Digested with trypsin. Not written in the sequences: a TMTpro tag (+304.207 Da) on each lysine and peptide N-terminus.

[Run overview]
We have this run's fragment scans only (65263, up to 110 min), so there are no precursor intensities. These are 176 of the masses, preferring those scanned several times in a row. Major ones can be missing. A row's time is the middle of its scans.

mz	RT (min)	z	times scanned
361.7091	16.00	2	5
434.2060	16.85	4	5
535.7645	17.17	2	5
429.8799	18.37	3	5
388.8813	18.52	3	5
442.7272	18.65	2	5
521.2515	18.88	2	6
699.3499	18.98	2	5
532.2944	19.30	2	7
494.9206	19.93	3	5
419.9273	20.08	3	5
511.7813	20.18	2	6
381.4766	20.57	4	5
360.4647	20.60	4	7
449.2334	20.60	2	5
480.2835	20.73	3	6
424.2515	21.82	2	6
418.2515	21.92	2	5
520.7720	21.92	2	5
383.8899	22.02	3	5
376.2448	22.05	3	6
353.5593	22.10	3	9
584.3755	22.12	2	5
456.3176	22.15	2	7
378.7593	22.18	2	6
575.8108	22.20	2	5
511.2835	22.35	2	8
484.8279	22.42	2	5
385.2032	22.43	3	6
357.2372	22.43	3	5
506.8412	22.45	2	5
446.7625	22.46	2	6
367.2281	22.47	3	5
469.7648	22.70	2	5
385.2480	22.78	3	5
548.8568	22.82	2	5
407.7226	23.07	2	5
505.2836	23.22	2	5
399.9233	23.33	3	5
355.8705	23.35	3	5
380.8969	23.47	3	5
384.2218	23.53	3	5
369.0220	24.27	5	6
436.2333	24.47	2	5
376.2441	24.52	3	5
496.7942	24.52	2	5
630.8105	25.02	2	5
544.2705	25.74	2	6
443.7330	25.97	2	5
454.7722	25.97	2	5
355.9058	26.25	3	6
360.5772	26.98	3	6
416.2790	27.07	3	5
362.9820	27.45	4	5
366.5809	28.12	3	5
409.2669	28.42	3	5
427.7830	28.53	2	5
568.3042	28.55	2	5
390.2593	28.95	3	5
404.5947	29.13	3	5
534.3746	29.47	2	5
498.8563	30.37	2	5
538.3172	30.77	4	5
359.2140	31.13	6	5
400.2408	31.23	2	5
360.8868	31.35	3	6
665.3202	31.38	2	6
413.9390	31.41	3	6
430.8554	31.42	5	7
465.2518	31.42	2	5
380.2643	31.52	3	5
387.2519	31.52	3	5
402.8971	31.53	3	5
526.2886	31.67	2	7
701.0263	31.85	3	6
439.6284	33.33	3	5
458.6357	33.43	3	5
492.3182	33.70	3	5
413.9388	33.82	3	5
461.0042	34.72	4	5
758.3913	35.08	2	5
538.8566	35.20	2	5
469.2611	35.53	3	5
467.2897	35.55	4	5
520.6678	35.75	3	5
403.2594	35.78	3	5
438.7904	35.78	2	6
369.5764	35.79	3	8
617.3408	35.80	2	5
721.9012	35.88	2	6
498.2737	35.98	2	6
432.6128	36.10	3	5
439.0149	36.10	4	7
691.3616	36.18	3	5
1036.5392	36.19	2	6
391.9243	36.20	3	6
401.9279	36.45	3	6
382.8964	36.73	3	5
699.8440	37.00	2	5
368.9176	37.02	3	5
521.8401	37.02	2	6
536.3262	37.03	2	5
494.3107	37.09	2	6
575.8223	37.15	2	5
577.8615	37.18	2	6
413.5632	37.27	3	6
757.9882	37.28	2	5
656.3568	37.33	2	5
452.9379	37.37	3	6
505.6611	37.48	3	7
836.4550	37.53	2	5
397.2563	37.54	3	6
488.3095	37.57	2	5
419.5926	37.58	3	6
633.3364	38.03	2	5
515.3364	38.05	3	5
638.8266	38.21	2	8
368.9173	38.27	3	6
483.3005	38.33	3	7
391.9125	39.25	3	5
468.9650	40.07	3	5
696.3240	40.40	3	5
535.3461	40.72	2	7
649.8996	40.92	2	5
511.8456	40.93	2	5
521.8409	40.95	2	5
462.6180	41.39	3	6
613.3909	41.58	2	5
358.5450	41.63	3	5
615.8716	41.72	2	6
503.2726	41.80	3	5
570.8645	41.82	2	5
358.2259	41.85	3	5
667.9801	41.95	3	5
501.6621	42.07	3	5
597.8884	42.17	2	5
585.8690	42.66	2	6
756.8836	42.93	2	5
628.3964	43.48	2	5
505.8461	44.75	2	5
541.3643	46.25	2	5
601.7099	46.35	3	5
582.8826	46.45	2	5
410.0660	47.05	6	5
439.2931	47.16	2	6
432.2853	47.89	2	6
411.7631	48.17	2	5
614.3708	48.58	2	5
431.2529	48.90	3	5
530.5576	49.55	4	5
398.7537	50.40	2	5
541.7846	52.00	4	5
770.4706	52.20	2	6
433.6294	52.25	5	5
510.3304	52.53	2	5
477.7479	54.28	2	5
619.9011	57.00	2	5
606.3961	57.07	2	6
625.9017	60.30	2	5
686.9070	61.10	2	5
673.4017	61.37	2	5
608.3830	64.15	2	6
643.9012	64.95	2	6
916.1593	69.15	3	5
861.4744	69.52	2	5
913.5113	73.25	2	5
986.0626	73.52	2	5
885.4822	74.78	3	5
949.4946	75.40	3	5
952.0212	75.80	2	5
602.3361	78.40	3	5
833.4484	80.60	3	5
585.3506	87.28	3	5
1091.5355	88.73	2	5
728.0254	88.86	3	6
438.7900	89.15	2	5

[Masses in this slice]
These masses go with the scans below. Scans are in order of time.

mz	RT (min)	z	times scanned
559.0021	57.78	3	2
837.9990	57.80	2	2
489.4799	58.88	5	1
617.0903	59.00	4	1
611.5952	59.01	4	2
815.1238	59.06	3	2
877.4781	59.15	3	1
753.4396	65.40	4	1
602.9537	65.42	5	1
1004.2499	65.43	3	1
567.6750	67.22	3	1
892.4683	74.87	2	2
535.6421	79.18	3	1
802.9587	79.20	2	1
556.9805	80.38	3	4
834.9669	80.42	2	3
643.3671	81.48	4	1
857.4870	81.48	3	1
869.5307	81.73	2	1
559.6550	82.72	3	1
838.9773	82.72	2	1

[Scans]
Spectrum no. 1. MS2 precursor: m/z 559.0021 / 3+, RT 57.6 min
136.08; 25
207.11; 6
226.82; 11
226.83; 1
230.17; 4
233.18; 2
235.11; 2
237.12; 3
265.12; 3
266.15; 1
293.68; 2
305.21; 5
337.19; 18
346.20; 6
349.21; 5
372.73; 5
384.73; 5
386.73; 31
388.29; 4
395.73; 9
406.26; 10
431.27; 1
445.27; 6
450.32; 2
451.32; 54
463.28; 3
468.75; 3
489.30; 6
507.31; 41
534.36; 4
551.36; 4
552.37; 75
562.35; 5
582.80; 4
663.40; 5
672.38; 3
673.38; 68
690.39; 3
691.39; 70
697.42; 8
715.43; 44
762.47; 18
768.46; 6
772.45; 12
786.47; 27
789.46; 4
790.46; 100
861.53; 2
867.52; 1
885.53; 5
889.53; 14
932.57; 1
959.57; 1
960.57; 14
Best match: TTPSVVAYTK 0.99
Matched peaks: {"y1": 451.32, "y2": 552.37, "y3": 715.43, "y4": 786.47, "y5": 885.53, "b1": 406.26, "b2": 507.31, "b4": 691.39, "b5": 790.46, "b6": 889.53, "b7": 960.57, "y2-18": 534.36, "y3-18": 697.42, "y3-18^2": 349.21, "y4-18": 768.46, "y4-18^2": 384.73, "y5-18": 867.52, "b2-18": 489.30, "b4-18": 673.38, "b5-18": 772.45, "a4": 663.40, "a5": 762.47, "a6": 861.53, "a7": 932.57, "int. AY-28": 207.11, "int. AY": 235.11, "int. YT-28": 237.12, "int. YT": 265.12, "imm. Y": 136.08, "tag ion": 305.21}

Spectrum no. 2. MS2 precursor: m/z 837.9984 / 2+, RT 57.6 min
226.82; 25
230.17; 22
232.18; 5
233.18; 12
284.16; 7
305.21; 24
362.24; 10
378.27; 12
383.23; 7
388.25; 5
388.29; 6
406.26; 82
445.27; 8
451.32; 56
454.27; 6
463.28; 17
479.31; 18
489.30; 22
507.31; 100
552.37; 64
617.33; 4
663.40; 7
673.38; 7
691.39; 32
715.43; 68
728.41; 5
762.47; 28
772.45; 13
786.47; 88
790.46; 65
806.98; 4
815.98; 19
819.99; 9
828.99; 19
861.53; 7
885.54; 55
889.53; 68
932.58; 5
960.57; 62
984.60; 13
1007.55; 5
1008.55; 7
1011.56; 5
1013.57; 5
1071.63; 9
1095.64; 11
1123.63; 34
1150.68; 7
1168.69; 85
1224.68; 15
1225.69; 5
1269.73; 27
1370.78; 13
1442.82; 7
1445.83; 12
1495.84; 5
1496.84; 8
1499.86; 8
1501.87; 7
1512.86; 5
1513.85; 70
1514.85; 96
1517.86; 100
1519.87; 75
The same neutral mass as scan 1, at another charge and at about the same time. The peaks in common include that scan's b5, b6, b7, y1, y2, y3, y4 and y5.
Best match: TTPSVVAYTK 0.99
Matched peaks: {"y1": 451.32, "y2": 552.37, "y3": 715.43, "y4": 786.47, "y5": 885.54, "y6": 984.60, "y7": 1071.63, "y8": 1168.69, "y9": 1269.73, "b1": 406.26, "b2": 507.31, "b4": 691.39, "b5": 790.46, "b6": 889.53, "b7": 960.57, "b8": 1123.63, "b9": 1224.68, "y8-18": 1150.68, "b2-18": 489.30, "b4-18": 673.38, "b5-18": 772.45, "a1": 378.27, "a2": 479.31, "a4": 663.40, "a5": 762.47, "a6": 861.53, "a7": 932.58, "a8": 1095.64, "precursor-18^2": 828.99, "int. PSV": 284.16, "int. PSVV": 383.23, "int. PSVVA": 454.27, "int. PSVVAY": 617.33, "tag ion": 305.21}

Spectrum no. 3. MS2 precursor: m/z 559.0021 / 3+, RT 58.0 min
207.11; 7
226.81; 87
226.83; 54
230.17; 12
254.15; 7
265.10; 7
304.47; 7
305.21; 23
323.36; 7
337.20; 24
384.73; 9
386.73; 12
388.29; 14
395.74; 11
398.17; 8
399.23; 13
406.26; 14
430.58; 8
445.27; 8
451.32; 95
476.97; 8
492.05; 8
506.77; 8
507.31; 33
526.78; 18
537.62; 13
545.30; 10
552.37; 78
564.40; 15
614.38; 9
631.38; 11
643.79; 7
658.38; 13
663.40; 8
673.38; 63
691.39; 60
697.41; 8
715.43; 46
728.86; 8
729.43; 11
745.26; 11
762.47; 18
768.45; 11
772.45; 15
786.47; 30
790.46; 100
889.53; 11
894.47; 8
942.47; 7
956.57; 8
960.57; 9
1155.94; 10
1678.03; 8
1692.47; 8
Same precursor as scan 1 and at about the same time. Recurring here: that scan's b4, b5, b6, b7, y1, y2, y3 and y4.
Best match: TTPSVVAYTK 0.99
Matched peaks: {"y1": 451.32, "y2": 552.37, "y3": 715.43, "y4": 786.47, "b1": 406.26, "b2": 507.31, "b4": 691.39, "b5": 790.46, "b6": 889.53, "b7": 960.57, "y4-18": 768.45, "y4-18^2": 384.73, "b4-18": 673.38, "b5-18": 772.45, "a4": 663.40, "a5": 762.47, "tag ion": 305.21}

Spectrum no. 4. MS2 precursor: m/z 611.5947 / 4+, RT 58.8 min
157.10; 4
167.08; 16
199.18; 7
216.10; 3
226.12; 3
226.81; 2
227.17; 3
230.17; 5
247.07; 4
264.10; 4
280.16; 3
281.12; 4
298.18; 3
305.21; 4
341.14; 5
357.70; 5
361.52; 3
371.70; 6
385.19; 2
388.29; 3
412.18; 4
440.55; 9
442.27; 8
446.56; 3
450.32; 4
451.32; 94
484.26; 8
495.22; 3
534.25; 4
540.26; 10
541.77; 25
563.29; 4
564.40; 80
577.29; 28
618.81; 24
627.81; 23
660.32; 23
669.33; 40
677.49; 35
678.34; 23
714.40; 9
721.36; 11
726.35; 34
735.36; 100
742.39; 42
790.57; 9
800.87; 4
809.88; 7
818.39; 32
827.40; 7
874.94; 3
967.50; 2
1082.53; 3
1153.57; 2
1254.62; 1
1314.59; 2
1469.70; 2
Best match: HYHPQDATTNPSLLLK 0.99
Matched peaks: {"y1": 451.32, "y2": 564.40, "y3": 677.49, "y4": 790.57, "b1": 442.27, "b3": 742.39, "b3^2": 371.70, "b5": 967.50, "b5^2": 484.26, "b6": 1082.53, "b6^2": 541.77, "b6^3": 361.52, "b7": 1153.57, "b7^2": 577.29, "b7^3": 385.19, "b8": 1254.62, "b8^2": 627.81, "b9^2": 678.34, "b10": 1469.70, "b10^2": 735.36, "b12^2": 827.40, "b8-18^2": 618.81, "b9-18^2": 669.33, "b10-18^2": 726.35, "b12-18^2": 818.39, "b13-18^2": 874.94, "a3": 714.40, "int. LL-28": 199.18, "int. TN": 216.10, "int. PQ": 226.12, "int. LL": 227.17, "int. PSL-18": 280.16, "int. PSL": 298.18, "int. PQD": 341.14, "int. PQDA": 412.18, "tag ion": 305.21}

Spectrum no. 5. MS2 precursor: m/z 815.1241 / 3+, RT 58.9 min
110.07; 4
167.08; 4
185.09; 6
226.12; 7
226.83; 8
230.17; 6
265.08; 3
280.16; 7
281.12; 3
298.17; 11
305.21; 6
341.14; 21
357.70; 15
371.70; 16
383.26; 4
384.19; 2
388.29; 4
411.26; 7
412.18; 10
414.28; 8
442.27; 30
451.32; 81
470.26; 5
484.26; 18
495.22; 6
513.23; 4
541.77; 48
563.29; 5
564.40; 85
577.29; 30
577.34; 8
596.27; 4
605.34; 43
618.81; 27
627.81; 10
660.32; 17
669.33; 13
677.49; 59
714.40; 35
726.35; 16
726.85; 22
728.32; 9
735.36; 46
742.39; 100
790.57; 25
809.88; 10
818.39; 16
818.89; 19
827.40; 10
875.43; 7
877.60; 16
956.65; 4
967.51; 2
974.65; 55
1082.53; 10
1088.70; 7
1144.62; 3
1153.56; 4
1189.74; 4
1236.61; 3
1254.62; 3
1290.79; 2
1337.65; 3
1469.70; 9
Same neutral mass as scan 4, at another charge and at about the same time. The peaks in common include that scan's b8^2, b10, b10^2, b12^2, y1, y2, y3 and y4.
Best match: HYHPQDATTNPSLLLK 0.99
Matched peaks: {"y1": 451.32, "y2": 564.40, "y3": 677.49, "y4": 790.57, "y5": 877.60, "y6": 974.65, "y7": 1088.70, "y8": 1189.74, "y9": 1290.79, "b1": 442.27, "b2": 605.34, "b3": 742.39, "b3^2": 371.70, "b5": 967.51, "b5^2": 484.26, "b6": 1082.53, "b6^2": 541.77, "b7": 1153.56, "b7^2": 577.29, "b8": 1254.62, "b8^2": 627.81, "b10": 1469.70, "b10^2": 735.36, "b12^2": 827.40, "y6-18": 956.65, "b8-18": 1236.61, "b8-18^2": 618.81, "b9-18": 1337.65, "b9-18^2": 669.33, "b10-18^2": 726.35, "b12-18^2": 818.39, "b13-17^2": 875.43, "a1": 414.28, "a2": 577.34, "a3": 714.40, "int. PS-18": 167.08, "int. PS": 185.09, "int. PQ": 226.12, "int. PSL-18": 280.16, "int. PSL": 298.17, "int. PQD": 341.14, "int. PSLL": 411.26, "int. PQDA": 412.18, "int. PQDAT": 513.23, "imm. H": 110.07, "tag ion": 305.21, "b10-18^2 iso1": 726.85, "b12-18^2 iso1": 818.89}

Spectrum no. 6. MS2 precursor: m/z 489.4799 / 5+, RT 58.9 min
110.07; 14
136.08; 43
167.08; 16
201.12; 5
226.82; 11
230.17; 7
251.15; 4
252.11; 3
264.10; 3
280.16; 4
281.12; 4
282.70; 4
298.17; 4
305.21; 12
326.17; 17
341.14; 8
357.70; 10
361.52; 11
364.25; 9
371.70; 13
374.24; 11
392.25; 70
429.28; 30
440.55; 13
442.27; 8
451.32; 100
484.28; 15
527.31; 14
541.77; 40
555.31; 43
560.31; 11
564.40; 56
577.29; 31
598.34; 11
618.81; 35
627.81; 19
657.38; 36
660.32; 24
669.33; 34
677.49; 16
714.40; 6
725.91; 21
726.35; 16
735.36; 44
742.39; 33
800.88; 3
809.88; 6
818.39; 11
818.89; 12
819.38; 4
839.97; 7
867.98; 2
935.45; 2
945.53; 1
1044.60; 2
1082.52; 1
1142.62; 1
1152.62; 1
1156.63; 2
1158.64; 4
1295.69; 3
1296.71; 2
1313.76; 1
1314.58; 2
Same neutral mass as scan 5, at another charge and at about the same time. Recurring here: scan 5's b6, b6^2, b7^2, b8^2, b10^2, y1, y2 and y3.
Best match: HYHPQDATTNPSLLLK 0.90
Matched peaks: {"y1": 451.32, "y2": 564.40, "y2^2": 282.70, "y3": 677.49, "b1": 442.27, "b3": 742.39, "b3^2": 371.70, "b6": 1082.52, "b6^2": 541.77, "b6^3": 361.52, "b7^2": 577.29, "b8^2": 627.81, "b10^2": 735.36, "b8-18^2": 618.81, "b9-18^2": 669.33, "b10-18^2": 726.35, "b12-18^2": 818.39, "b12-17^2": 818.89, "a3": 714.40, "int. SL": 201.12, "int. PSL-18": 280.16, "int. PSL": 298.17, "int. PQD": 341.14, "imm. H": 110.07, "imm. Y": 136.08, "tag ion": 305.21}

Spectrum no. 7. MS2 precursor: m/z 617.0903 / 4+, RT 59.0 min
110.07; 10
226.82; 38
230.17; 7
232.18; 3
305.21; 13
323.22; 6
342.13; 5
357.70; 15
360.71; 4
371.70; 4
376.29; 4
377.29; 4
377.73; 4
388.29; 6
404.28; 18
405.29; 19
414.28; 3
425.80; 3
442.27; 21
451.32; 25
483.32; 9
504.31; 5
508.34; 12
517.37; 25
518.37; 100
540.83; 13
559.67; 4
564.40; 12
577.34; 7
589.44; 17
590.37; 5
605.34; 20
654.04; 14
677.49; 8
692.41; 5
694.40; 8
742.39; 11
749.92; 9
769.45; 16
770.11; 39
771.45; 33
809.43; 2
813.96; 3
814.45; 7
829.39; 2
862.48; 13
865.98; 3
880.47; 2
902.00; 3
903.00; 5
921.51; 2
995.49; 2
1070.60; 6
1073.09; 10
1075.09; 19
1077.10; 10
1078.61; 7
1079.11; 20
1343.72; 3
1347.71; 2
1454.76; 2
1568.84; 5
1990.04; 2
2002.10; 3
Against scan 6, this peptide measures about 21.97 Da heavier. The peaks in common include scan 6's b1, b3, b3^2, y1, y2 and y3.
Best match: HYHPQDATTNPSLLLK with a sodium ion in place of a proton (+21.982 Da); the site is not settled 0.90
Matched peaks: {"y1": 451.32, "y2": 564.40, "y3": 677.49, "y11^2": 749.92, "y12^2": 813.96, "y13^2": 862.48, "b1": 442.27, "b2": 605.34, "b3": 742.39, "b3^2": 371.70, "b12-18^2": 829.39, "a1": 414.28, "a2": 577.34, "imm. H": 110.07, "tag ion": 305.21}

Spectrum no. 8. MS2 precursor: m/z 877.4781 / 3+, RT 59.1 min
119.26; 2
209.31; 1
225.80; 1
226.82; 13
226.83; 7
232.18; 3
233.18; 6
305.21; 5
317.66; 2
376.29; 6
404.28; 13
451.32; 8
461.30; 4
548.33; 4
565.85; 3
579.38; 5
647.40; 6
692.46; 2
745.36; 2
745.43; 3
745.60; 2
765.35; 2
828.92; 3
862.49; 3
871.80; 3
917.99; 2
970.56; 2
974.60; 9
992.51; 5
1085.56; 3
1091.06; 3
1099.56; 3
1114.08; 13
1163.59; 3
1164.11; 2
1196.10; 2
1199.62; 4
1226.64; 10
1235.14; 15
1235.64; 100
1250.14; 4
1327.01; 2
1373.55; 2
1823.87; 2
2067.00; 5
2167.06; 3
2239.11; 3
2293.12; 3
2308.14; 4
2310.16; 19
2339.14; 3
Best match: VGSVNTYNMTERPNALQK 0.99
Matched peaks: {"y1": 451.32, "y2": 579.38, "y3": 692.46, "y6": 974.60, "y7^2": 565.85, "y14^2": 992.51, "y16^2": 1085.56, "y17^2": 1114.08, "b1": 404.28, "b2": 461.30, "b3": 548.33, "b4": 647.40, "b6": 862.49, "b12^2": 828.92, "a1": 376.29, "precursor-17^3": 871.80, "tag ion": 305.21}

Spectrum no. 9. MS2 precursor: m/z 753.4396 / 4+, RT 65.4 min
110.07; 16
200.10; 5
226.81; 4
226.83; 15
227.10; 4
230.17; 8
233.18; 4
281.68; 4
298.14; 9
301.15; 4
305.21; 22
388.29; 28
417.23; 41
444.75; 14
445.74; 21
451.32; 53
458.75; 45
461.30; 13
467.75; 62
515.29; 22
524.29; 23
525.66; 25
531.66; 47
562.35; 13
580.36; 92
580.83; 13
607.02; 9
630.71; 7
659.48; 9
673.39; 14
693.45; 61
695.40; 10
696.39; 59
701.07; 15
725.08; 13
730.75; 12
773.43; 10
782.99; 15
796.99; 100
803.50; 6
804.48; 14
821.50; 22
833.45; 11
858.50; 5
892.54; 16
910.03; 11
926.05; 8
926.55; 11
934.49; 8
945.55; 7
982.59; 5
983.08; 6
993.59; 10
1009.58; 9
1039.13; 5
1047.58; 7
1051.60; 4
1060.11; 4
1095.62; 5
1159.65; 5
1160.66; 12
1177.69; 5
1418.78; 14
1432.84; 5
Best match: YIDHTLLKPEAQTAQIEK 0.99
Matched peaks: {"y1": 451.32, "y2": 580.36, "y3": 693.45, "y4": 821.50, "y5": 892.54, "y6": 993.59, "y10": 1418.78, "y11^2": 926.05, "y12^2": 982.59, "y13^2": 1039.13, "b3": 696.39, "b4": 833.45, "b4^2": 417.23, "b5": 934.49, "b5^2": 467.75, "b6": 1047.58, "b6^2": 524.29, "b7": 1160.66, "b7^2": 580.83, "b8^2": 796.99, "b8^3": 531.66, "b10^2": 910.03, "b10^3": 607.02, "b11^2": 945.55, "b11^3": 630.71, "b12^2": 1009.58, "b12^3": 673.39, "b13^2": 1060.11, "b14^2": 1095.62, "b14^3": 730.75, "b15^2": 1159.65, "b15^3": 773.43, "y2-18": 562.35, "y2-18^2": 281.68, "y4-18": 803.50, "y4-17": 804.48, "b5-18^2": 458.75, "b6-18^2": 515.29, "int. AQ": 200.10, "int. PE": 227.10, "int. PEA": 298.14, "int. AQT": 301.15, "int. LLK": 659.48, "imm. H": 110.07, "tag ion": 305.21, "y11^2 iso1": 926.55, "y12^2 iso1": 983.08}

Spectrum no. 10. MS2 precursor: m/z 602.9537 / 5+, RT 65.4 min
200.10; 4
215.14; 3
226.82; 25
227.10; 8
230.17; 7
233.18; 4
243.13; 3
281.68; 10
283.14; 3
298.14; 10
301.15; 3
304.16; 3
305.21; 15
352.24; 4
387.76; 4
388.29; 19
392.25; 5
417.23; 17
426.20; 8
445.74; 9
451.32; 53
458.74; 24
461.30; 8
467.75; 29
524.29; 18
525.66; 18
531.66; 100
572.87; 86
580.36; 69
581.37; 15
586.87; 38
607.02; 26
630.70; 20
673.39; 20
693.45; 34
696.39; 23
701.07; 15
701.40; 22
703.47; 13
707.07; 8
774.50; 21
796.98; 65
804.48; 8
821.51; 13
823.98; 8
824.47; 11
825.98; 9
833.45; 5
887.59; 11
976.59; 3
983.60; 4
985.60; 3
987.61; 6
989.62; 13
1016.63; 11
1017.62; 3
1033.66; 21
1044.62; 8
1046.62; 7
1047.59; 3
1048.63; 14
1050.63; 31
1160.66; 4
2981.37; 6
Same neutral mass as scan 9, in a different charge state and at about the same time. The peaks in common include that scan's b8^3, b10^3, b11^3, b12^3, y1, y2, y3 and y4.
Best match: YIDHTLLKPEAQTAQIEK 0.99
Matched peaks: {"y1": 451.32, "y2": 580.36, "y3": 693.45, "y4": 821.51, "b3": 696.39, "b4": 833.45, "b4^2": 417.23, "b5^2": 467.75, "b6^2": 524.29, "b7": 1160.66, "b8^2": 796.98, "b8^3": 531.66, "b10^3": 607.02, "b11^3": 630.70, "b12^3": 673.39, "b13^3": 707.07, "y2-18^2": 281.68, "y4-17": 804.48, "b5-18^2": 458.74, "int. AQ": 200.10, "int. TL": 215.14, "int. PE": 227.10, "int. IE": 243.13, "int. AQT-18": 283.14, "int. PEA": 298.14, "int. AQT": 301.15, "int. PEAQ": 426.20, "tag ion": 305.21}

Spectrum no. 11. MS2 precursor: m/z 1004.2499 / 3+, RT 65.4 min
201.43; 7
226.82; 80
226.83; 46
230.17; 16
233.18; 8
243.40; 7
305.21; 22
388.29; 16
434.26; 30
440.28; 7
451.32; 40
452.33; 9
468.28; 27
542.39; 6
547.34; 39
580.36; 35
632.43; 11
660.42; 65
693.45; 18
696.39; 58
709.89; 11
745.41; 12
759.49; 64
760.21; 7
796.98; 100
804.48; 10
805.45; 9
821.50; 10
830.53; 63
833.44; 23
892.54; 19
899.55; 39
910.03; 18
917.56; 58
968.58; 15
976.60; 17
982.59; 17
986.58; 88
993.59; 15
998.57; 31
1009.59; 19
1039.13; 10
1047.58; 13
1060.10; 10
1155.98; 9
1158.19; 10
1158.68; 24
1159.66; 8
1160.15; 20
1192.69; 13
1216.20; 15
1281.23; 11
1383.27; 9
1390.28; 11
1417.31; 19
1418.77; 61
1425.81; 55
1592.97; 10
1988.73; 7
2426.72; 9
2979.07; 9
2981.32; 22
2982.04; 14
Same neutral mass as scan 9, in a different charge state and at about the same time. The peaks in common include that scan's y2, y3, y4, y5, y6, y10, y12^2 and y13^2.
Best match: YIDHTLLKPEAQTAQIEK 0.99
Matched peaks: {"y1": 451.32, "y2": 580.36, "y3": 693.45, "y4": 821.50, "y5": 892.54, "y6": 993.59, "y8": 1192.69, "y10": 1418.77, "y10^2": 709.89, "y12^2": 982.59, "y13^2": 1039.13, "y15^2": 1158.19, "b1": 468.28, "b3": 696.39, "b4": 833.44, "b6": 1047.58, "b8": 1592.97, "b8^2": 796.98, "b10^2": 910.03, "b12^2": 1009.59, "b13^2": 1060.10, "b15^2": 1159.66, "b16^2": 1216.20, "y4-17": 804.48, "a1": 440.28, "a4": 805.45, "precursor-17^3": 998.57, "tag ion": 305.21}

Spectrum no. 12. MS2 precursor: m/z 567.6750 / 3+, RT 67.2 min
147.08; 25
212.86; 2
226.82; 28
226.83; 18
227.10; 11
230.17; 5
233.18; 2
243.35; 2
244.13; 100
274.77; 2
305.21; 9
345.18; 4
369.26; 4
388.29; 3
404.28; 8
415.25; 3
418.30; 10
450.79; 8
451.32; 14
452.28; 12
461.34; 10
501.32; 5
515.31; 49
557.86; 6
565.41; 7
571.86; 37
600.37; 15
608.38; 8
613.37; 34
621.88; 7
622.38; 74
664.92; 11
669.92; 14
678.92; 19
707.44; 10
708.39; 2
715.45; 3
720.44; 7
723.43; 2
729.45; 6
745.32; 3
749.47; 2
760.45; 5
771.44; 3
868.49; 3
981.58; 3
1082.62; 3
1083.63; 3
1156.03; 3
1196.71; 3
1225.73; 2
Best match: KYELTLTPQ 0.99
Matched peaks: {"y1": 147.08, "y2": 244.13, "y3": 345.18, "b1^2": 369.26, "b2^2": 450.79, "b3^2": 515.31, "b4^2": 571.86, "b5^2": 622.38, "b6^2": 678.92, "b7^2": 729.45, "y2-17": 227.10, "b5-18^2": 613.37, "b6-18^2": 669.92, "b7-18^2": 720.44, "tag ion": 305.21}

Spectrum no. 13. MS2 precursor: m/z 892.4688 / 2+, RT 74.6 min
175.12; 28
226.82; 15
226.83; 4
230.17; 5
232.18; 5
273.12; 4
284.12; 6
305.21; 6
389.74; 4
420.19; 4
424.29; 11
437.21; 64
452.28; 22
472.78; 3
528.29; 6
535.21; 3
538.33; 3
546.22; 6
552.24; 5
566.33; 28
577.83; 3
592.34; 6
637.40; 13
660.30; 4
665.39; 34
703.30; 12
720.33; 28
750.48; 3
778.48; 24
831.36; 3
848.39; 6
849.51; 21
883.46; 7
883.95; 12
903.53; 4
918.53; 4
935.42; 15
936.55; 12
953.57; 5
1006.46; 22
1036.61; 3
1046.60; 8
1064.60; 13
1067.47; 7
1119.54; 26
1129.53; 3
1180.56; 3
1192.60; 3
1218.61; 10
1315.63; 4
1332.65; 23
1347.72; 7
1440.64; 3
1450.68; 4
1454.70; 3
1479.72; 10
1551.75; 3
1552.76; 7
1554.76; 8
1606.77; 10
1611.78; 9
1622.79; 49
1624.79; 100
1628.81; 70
Best match: FNVLASQPADFDR 0.99
Matched peaks: {"y1": 175.12, "y3": 437.21, "y4": 552.24, "y6": 720.33, "y7": 848.39, "y8": 935.42, "y9": 1006.46, "y10": 1119.54, "y11": 1218.61, "y12": 1332.65, "b1": 452.28, "b2": 566.33, "b3": 665.39, "b4": 778.48, "b5": 849.51, "b6": 936.55, "b7": 1064.60, "b10": 1347.72, "y2-17": 273.12, "y3-17": 420.19, "y4-17": 535.21, "y6-17": 703.30, "y7-17": 831.36, "y12-17": 1315.63, "b6-18": 918.53, "b7-18": 1046.60, "a1": 424.29, "a2": 538.33, "a3": 637.40, "a4": 750.48, "a7": 1036.61, "precursor-18^2": 883.46, "precursor-17^2": 883.95, "int. PAD": 284.12, "int. PADFD": 546.22, "tag ion": 305.21}

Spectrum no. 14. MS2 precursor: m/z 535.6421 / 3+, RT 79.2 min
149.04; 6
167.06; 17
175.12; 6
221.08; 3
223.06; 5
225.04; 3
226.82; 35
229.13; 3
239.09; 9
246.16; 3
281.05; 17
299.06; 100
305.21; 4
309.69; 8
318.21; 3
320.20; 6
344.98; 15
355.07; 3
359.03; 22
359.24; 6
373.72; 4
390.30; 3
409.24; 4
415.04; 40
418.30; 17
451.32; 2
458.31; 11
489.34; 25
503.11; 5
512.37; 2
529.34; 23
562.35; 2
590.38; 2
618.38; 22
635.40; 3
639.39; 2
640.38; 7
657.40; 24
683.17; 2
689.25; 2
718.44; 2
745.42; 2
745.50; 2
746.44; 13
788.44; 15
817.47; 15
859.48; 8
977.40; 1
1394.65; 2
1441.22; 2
Best match: LAEQAMQAVIAR 0.99
Matched peaks: {"y1": 175.12, "y2": 246.16, "y3": 359.24, "y4": 458.31, "y5": 529.34, "y6": 657.40, "y7": 788.44, "y8": 859.48, "b1": 418.30, "b2": 489.34, "b3": 618.38, "b4": 746.44, "b5": 817.47, "y2-17": 229.13, "y6-17": 640.38, "a1": 390.30, "a3": 590.38, "a4": 718.44, "tag ion": 305.21}

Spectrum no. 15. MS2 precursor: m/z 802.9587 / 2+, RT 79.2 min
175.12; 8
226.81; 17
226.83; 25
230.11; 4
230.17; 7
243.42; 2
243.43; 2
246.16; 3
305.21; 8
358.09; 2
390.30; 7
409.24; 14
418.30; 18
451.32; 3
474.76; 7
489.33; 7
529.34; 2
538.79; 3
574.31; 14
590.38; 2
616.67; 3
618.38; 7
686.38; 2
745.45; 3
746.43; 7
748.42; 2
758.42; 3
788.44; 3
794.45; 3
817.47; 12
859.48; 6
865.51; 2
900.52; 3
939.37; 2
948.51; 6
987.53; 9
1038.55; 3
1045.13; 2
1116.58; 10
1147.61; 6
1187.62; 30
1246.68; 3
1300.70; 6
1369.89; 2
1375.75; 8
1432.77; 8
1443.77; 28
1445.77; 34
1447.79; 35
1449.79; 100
Same neutral mass as scan 14, at another charge and at about the same time. Recurring here: that scan's b3, b4, b5, y1, y2, y5, y7 and y8.
Best match: LAEQAMQAVIAR 0.99
Matched peaks: {"y1": 175.12, "y2": 246.16, "y5": 529.34, "y7": 788.44, "y8": 859.48, "y9": 987.53, "y10": 1116.58, "y11": 1187.62, "b1": 418.30, "b2": 489.33, "b3": 618.38, "b4": 746.43, "b5": 817.47, "b6": 948.51, "b8": 1147.61, "b9": 1246.68, "a1": 390.30, "a3": 590.38, "precursor-17^2": 794.45, "tag ion": 305.21}

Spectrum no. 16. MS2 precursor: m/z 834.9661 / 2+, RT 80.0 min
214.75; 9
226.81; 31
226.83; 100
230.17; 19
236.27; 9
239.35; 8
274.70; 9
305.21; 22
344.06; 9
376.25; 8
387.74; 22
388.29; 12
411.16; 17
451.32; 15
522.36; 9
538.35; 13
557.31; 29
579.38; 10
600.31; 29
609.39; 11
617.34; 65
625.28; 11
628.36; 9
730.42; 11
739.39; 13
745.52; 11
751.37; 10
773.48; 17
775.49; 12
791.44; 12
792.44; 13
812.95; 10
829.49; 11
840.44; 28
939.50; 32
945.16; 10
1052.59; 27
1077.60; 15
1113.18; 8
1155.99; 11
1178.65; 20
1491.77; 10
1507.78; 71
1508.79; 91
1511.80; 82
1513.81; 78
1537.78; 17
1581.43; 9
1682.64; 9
Best match: GETFTVLPPTFR 0.99
Matched peaks: {"y5": 617.34, "y6": 730.42, "y7": 829.49, "y9": 1077.60, "y10": 1178.65, "b4": 739.39, "b5": 840.44, "b6": 939.50, "b7": 1052.59, "y5-17": 600.31, "tag ion": 305.21}

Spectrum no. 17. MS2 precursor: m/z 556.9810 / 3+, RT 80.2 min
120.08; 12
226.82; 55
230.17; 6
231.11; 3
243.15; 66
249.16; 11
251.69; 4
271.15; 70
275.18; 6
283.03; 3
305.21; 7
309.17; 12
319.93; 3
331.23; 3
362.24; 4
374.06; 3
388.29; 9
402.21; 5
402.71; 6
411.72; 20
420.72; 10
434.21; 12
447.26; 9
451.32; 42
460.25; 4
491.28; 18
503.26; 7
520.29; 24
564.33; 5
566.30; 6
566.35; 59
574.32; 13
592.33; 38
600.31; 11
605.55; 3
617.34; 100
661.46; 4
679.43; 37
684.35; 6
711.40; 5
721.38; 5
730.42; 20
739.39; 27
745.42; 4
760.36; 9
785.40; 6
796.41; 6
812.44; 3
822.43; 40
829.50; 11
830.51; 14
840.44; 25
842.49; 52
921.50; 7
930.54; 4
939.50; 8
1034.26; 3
Same neutral mass as scan 16, at another charge and at about the same time. Shared peaks include scan 16's b4, b5, b6, y5, y6 and y7.
Best match: GETFTVLPPTFR 0.99
Matched peaks: {"y4": 520.29, "y5": 617.34, "y5^2": 309.17, "y6": 730.42, "y7": 829.50, "y8": 930.54, "b1": 362.24, "b2": 491.28, "b3": 592.33, "b4": 739.39, "b5": 840.44, "b6": 939.50, "y4-17": 503.26, "y5-17": 600.31, "b3-18": 574.32, "b4-18": 721.38, "b5-18": 822.43, "b6-18": 921.50, "a3": 564.33, "a4": 711.40, "a5": 812.44, "imm. F": 120.08, "tag ion": 305.21}

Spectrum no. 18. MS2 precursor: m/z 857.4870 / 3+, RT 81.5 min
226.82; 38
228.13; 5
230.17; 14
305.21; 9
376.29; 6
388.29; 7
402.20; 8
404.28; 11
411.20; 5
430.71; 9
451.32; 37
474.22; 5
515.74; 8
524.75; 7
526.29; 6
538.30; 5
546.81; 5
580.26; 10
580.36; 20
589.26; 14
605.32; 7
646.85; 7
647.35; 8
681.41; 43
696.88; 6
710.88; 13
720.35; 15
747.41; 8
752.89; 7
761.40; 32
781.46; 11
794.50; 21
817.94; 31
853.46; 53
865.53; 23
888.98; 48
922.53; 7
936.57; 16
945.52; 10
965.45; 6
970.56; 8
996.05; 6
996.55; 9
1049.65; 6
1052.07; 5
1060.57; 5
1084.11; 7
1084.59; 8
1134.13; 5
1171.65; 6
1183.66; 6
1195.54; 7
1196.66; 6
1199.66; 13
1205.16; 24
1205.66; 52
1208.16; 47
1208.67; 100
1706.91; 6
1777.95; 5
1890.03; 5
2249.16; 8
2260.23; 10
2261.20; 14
Best match: VFANRAEAEQTLAALTEK 0.99
Matched peaks: {"y1": 451.32, "y2": 580.36, "y3": 681.41, "y4": 794.50, "y5": 865.53, "y6": 936.57, "y7": 1049.65, "b1": 404.28, "b7^2": 546.81, "b9^2": 646.85, "b10^2": 710.88, "b11^2": 761.40, "b12^2": 817.94, "b13^2": 853.46, "b14^2": 888.98, "b15": 1890.03, "b15^2": 945.52, "b16^2": 996.05, "b17^2": 1060.57, "b7-17^2": 538.30, "b11-17^2": 752.89, "a1": 376.29, "tag ion": 305.21, "b9^2 iso1": 647.35, "b16^2 iso1": 996.55}

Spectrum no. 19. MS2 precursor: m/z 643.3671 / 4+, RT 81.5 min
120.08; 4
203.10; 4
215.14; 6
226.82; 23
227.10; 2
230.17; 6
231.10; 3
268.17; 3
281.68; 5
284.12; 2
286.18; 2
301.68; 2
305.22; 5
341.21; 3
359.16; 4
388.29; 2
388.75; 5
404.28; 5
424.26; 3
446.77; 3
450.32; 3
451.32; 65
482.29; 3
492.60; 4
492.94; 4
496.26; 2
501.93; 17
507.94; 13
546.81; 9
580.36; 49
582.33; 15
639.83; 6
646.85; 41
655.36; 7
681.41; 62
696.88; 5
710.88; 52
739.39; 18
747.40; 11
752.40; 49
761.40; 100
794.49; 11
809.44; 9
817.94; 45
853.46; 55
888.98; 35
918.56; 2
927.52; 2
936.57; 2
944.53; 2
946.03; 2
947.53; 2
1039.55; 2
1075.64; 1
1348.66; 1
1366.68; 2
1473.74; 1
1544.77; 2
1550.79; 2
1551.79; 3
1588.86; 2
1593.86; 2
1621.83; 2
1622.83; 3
Same neutral mass as scan 18, at another charge and at about the same time. Shared peaks include that scan's b12^2, b13^2, b14^2, y1, y2, y3, y4 and y6.
Best match: VFANRAEAEQTLAALTEK 0.99
Matched peaks: {"y1": 451.32, "y2": 580.36, "y3": 681.41, "y3^2": 341.21, "y4": 794.49, "y6": 936.57, "b1": 404.28, "b5^2": 446.77, "b6^2": 482.29, "b7^2": 546.81, "b8^2": 582.33, "b9^2": 646.85, "b10^2": 710.88, "b11^2": 761.40, "b12^2": 817.94, "b13^2": 853.46, "b14^2": 888.98, "y2-18^2": 281.68, "y4-18^2": 388.75, "y5-18^2": 424.26, "y6-18": 918.56, "b11-18^2": 752.40, "int. TE-28": 203.10, "int. TL": 215.14, "int. TE": 231.10, "int. TLA-18": 268.17, "int. TLA": 286.18, "int. EQT": 359.16, "imm. F": 120.08, "tag ion": 305.22}

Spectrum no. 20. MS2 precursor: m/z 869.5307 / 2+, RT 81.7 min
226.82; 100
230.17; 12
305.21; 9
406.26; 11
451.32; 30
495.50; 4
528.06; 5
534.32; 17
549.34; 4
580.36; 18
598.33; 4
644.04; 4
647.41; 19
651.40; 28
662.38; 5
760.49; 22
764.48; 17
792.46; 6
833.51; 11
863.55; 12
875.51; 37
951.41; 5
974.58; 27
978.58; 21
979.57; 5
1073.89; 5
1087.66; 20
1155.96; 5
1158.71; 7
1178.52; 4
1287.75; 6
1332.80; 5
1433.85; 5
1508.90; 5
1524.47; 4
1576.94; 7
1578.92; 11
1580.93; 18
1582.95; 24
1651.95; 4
Best match: TQLIDVIAEK 0.99
Matched peaks: {"y1": 451.32, "y2": 580.36, "y3": 651.40, "y4": 764.48, "y5": 863.55, "y6": 978.58, "y9": 1332.80, "b1": 406.26, "b2": 534.32, "b3": 647.41, "b4": 760.49, "b5": 875.51, "b6": 974.58, "b7": 1087.66, "b8": 1158.71, "b9": 1287.75, "tag ion": 305.21}

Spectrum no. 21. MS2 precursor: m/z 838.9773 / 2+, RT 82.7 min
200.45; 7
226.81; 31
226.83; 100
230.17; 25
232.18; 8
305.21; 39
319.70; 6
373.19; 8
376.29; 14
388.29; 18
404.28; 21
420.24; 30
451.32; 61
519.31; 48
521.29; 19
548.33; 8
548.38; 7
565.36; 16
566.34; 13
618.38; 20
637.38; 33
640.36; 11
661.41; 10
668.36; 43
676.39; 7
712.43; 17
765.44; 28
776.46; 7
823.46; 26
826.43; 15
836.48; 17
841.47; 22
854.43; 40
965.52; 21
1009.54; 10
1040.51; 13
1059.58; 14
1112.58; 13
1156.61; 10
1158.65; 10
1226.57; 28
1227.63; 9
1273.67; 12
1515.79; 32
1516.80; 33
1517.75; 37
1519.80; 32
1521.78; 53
Best match: VDVFAEFNK 0.99
Matched peaks: {"y1": 451.32, "y2": 565.36, "y3": 712.43, "y4": 841.47, "y6": 1059.58, "y7": 1158.65, "y8": 1273.67, "b1": 404.28, "b2": 519.31, "b3": 618.38, "b4": 765.44, "b5": 836.48, "b6": 965.52, "y2-17": 548.33, "y4-18": 823.46, "y6-18^2": 521.29, "a1": 376.29, "tag ion": 305.21}
Probably co-isolated: DTFWWADK (2+, m/z 838.95): y2 566.34, y3 637.38, b3 668.36, b4 854.43, y5 1009.54, b5 1040.51, y6 1156.61, b7 1226.57

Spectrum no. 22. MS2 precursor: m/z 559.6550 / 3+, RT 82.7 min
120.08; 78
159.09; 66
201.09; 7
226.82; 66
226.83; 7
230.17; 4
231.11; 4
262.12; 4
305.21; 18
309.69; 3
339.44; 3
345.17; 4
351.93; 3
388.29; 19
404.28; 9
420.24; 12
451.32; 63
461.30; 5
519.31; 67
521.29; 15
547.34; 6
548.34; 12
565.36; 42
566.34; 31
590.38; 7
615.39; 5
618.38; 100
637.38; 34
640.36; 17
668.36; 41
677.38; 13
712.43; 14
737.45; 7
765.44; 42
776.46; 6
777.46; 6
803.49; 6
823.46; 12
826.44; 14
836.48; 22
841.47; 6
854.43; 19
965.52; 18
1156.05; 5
The same neutral mass as scan 21, at another charge and at about the same time. Recurring here: scan 21's b3, b4, b5, b6, y1, y2, y3 and y4.
Best match: VDVFAEFNK 0.99
Matched peaks: {"y1": 451.32, "y2": 565.36, "y3": 712.43, "y4": 841.47, "b1": 404.28, "b2": 519.31, "b3": 618.38, "b4": 765.44, "b5": 836.48, "b6": 965.52, "y2-17": 548.34, "y4-18": 823.46, "y6-18^2": 521.29, "a3": 590.38, "a4": 737.45, "int. AE": 201.09, "int. FN": 262.12, "imm. F": 120.08, "tag ion": 305.21}

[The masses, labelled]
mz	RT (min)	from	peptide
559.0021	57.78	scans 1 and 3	TTPSVVAYTK
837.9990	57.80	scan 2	TTPSVVAYTK
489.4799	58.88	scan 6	HYHPQDATTNPSLLLK
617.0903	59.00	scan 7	HYHPQDATTNPSLLLK plus a sodium ion in place of a proton (+21.982 Da), site not determined
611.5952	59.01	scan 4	HYHPQDATTNPSLLLK
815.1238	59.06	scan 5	HYHPQDATTNPSLLLK
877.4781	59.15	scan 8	VGSVNTYNMTERPNALQK
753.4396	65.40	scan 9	YIDHTLLKPEAQTAQIEK
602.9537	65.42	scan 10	YIDHTLLKPEAQTAQIEK
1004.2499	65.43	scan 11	YIDHTLLKPEAQTAQIEK
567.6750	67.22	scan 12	KYELTLTPQ
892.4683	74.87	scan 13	FNVLASQPADFDR
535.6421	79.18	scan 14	LAEQAMQAVIAR
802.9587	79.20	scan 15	LAEQAMQAVIAR
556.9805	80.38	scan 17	GETFTVLPPTFR
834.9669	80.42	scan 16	GETFTVLPPTFR
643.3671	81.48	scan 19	VFANRAEAEQTLAALTEK
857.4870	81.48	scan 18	VFANRAEAEQTLAALTEK
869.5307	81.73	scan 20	TQLIDVIAEK
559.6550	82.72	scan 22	VDVFAEFNK
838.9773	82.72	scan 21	VDVFAEFNK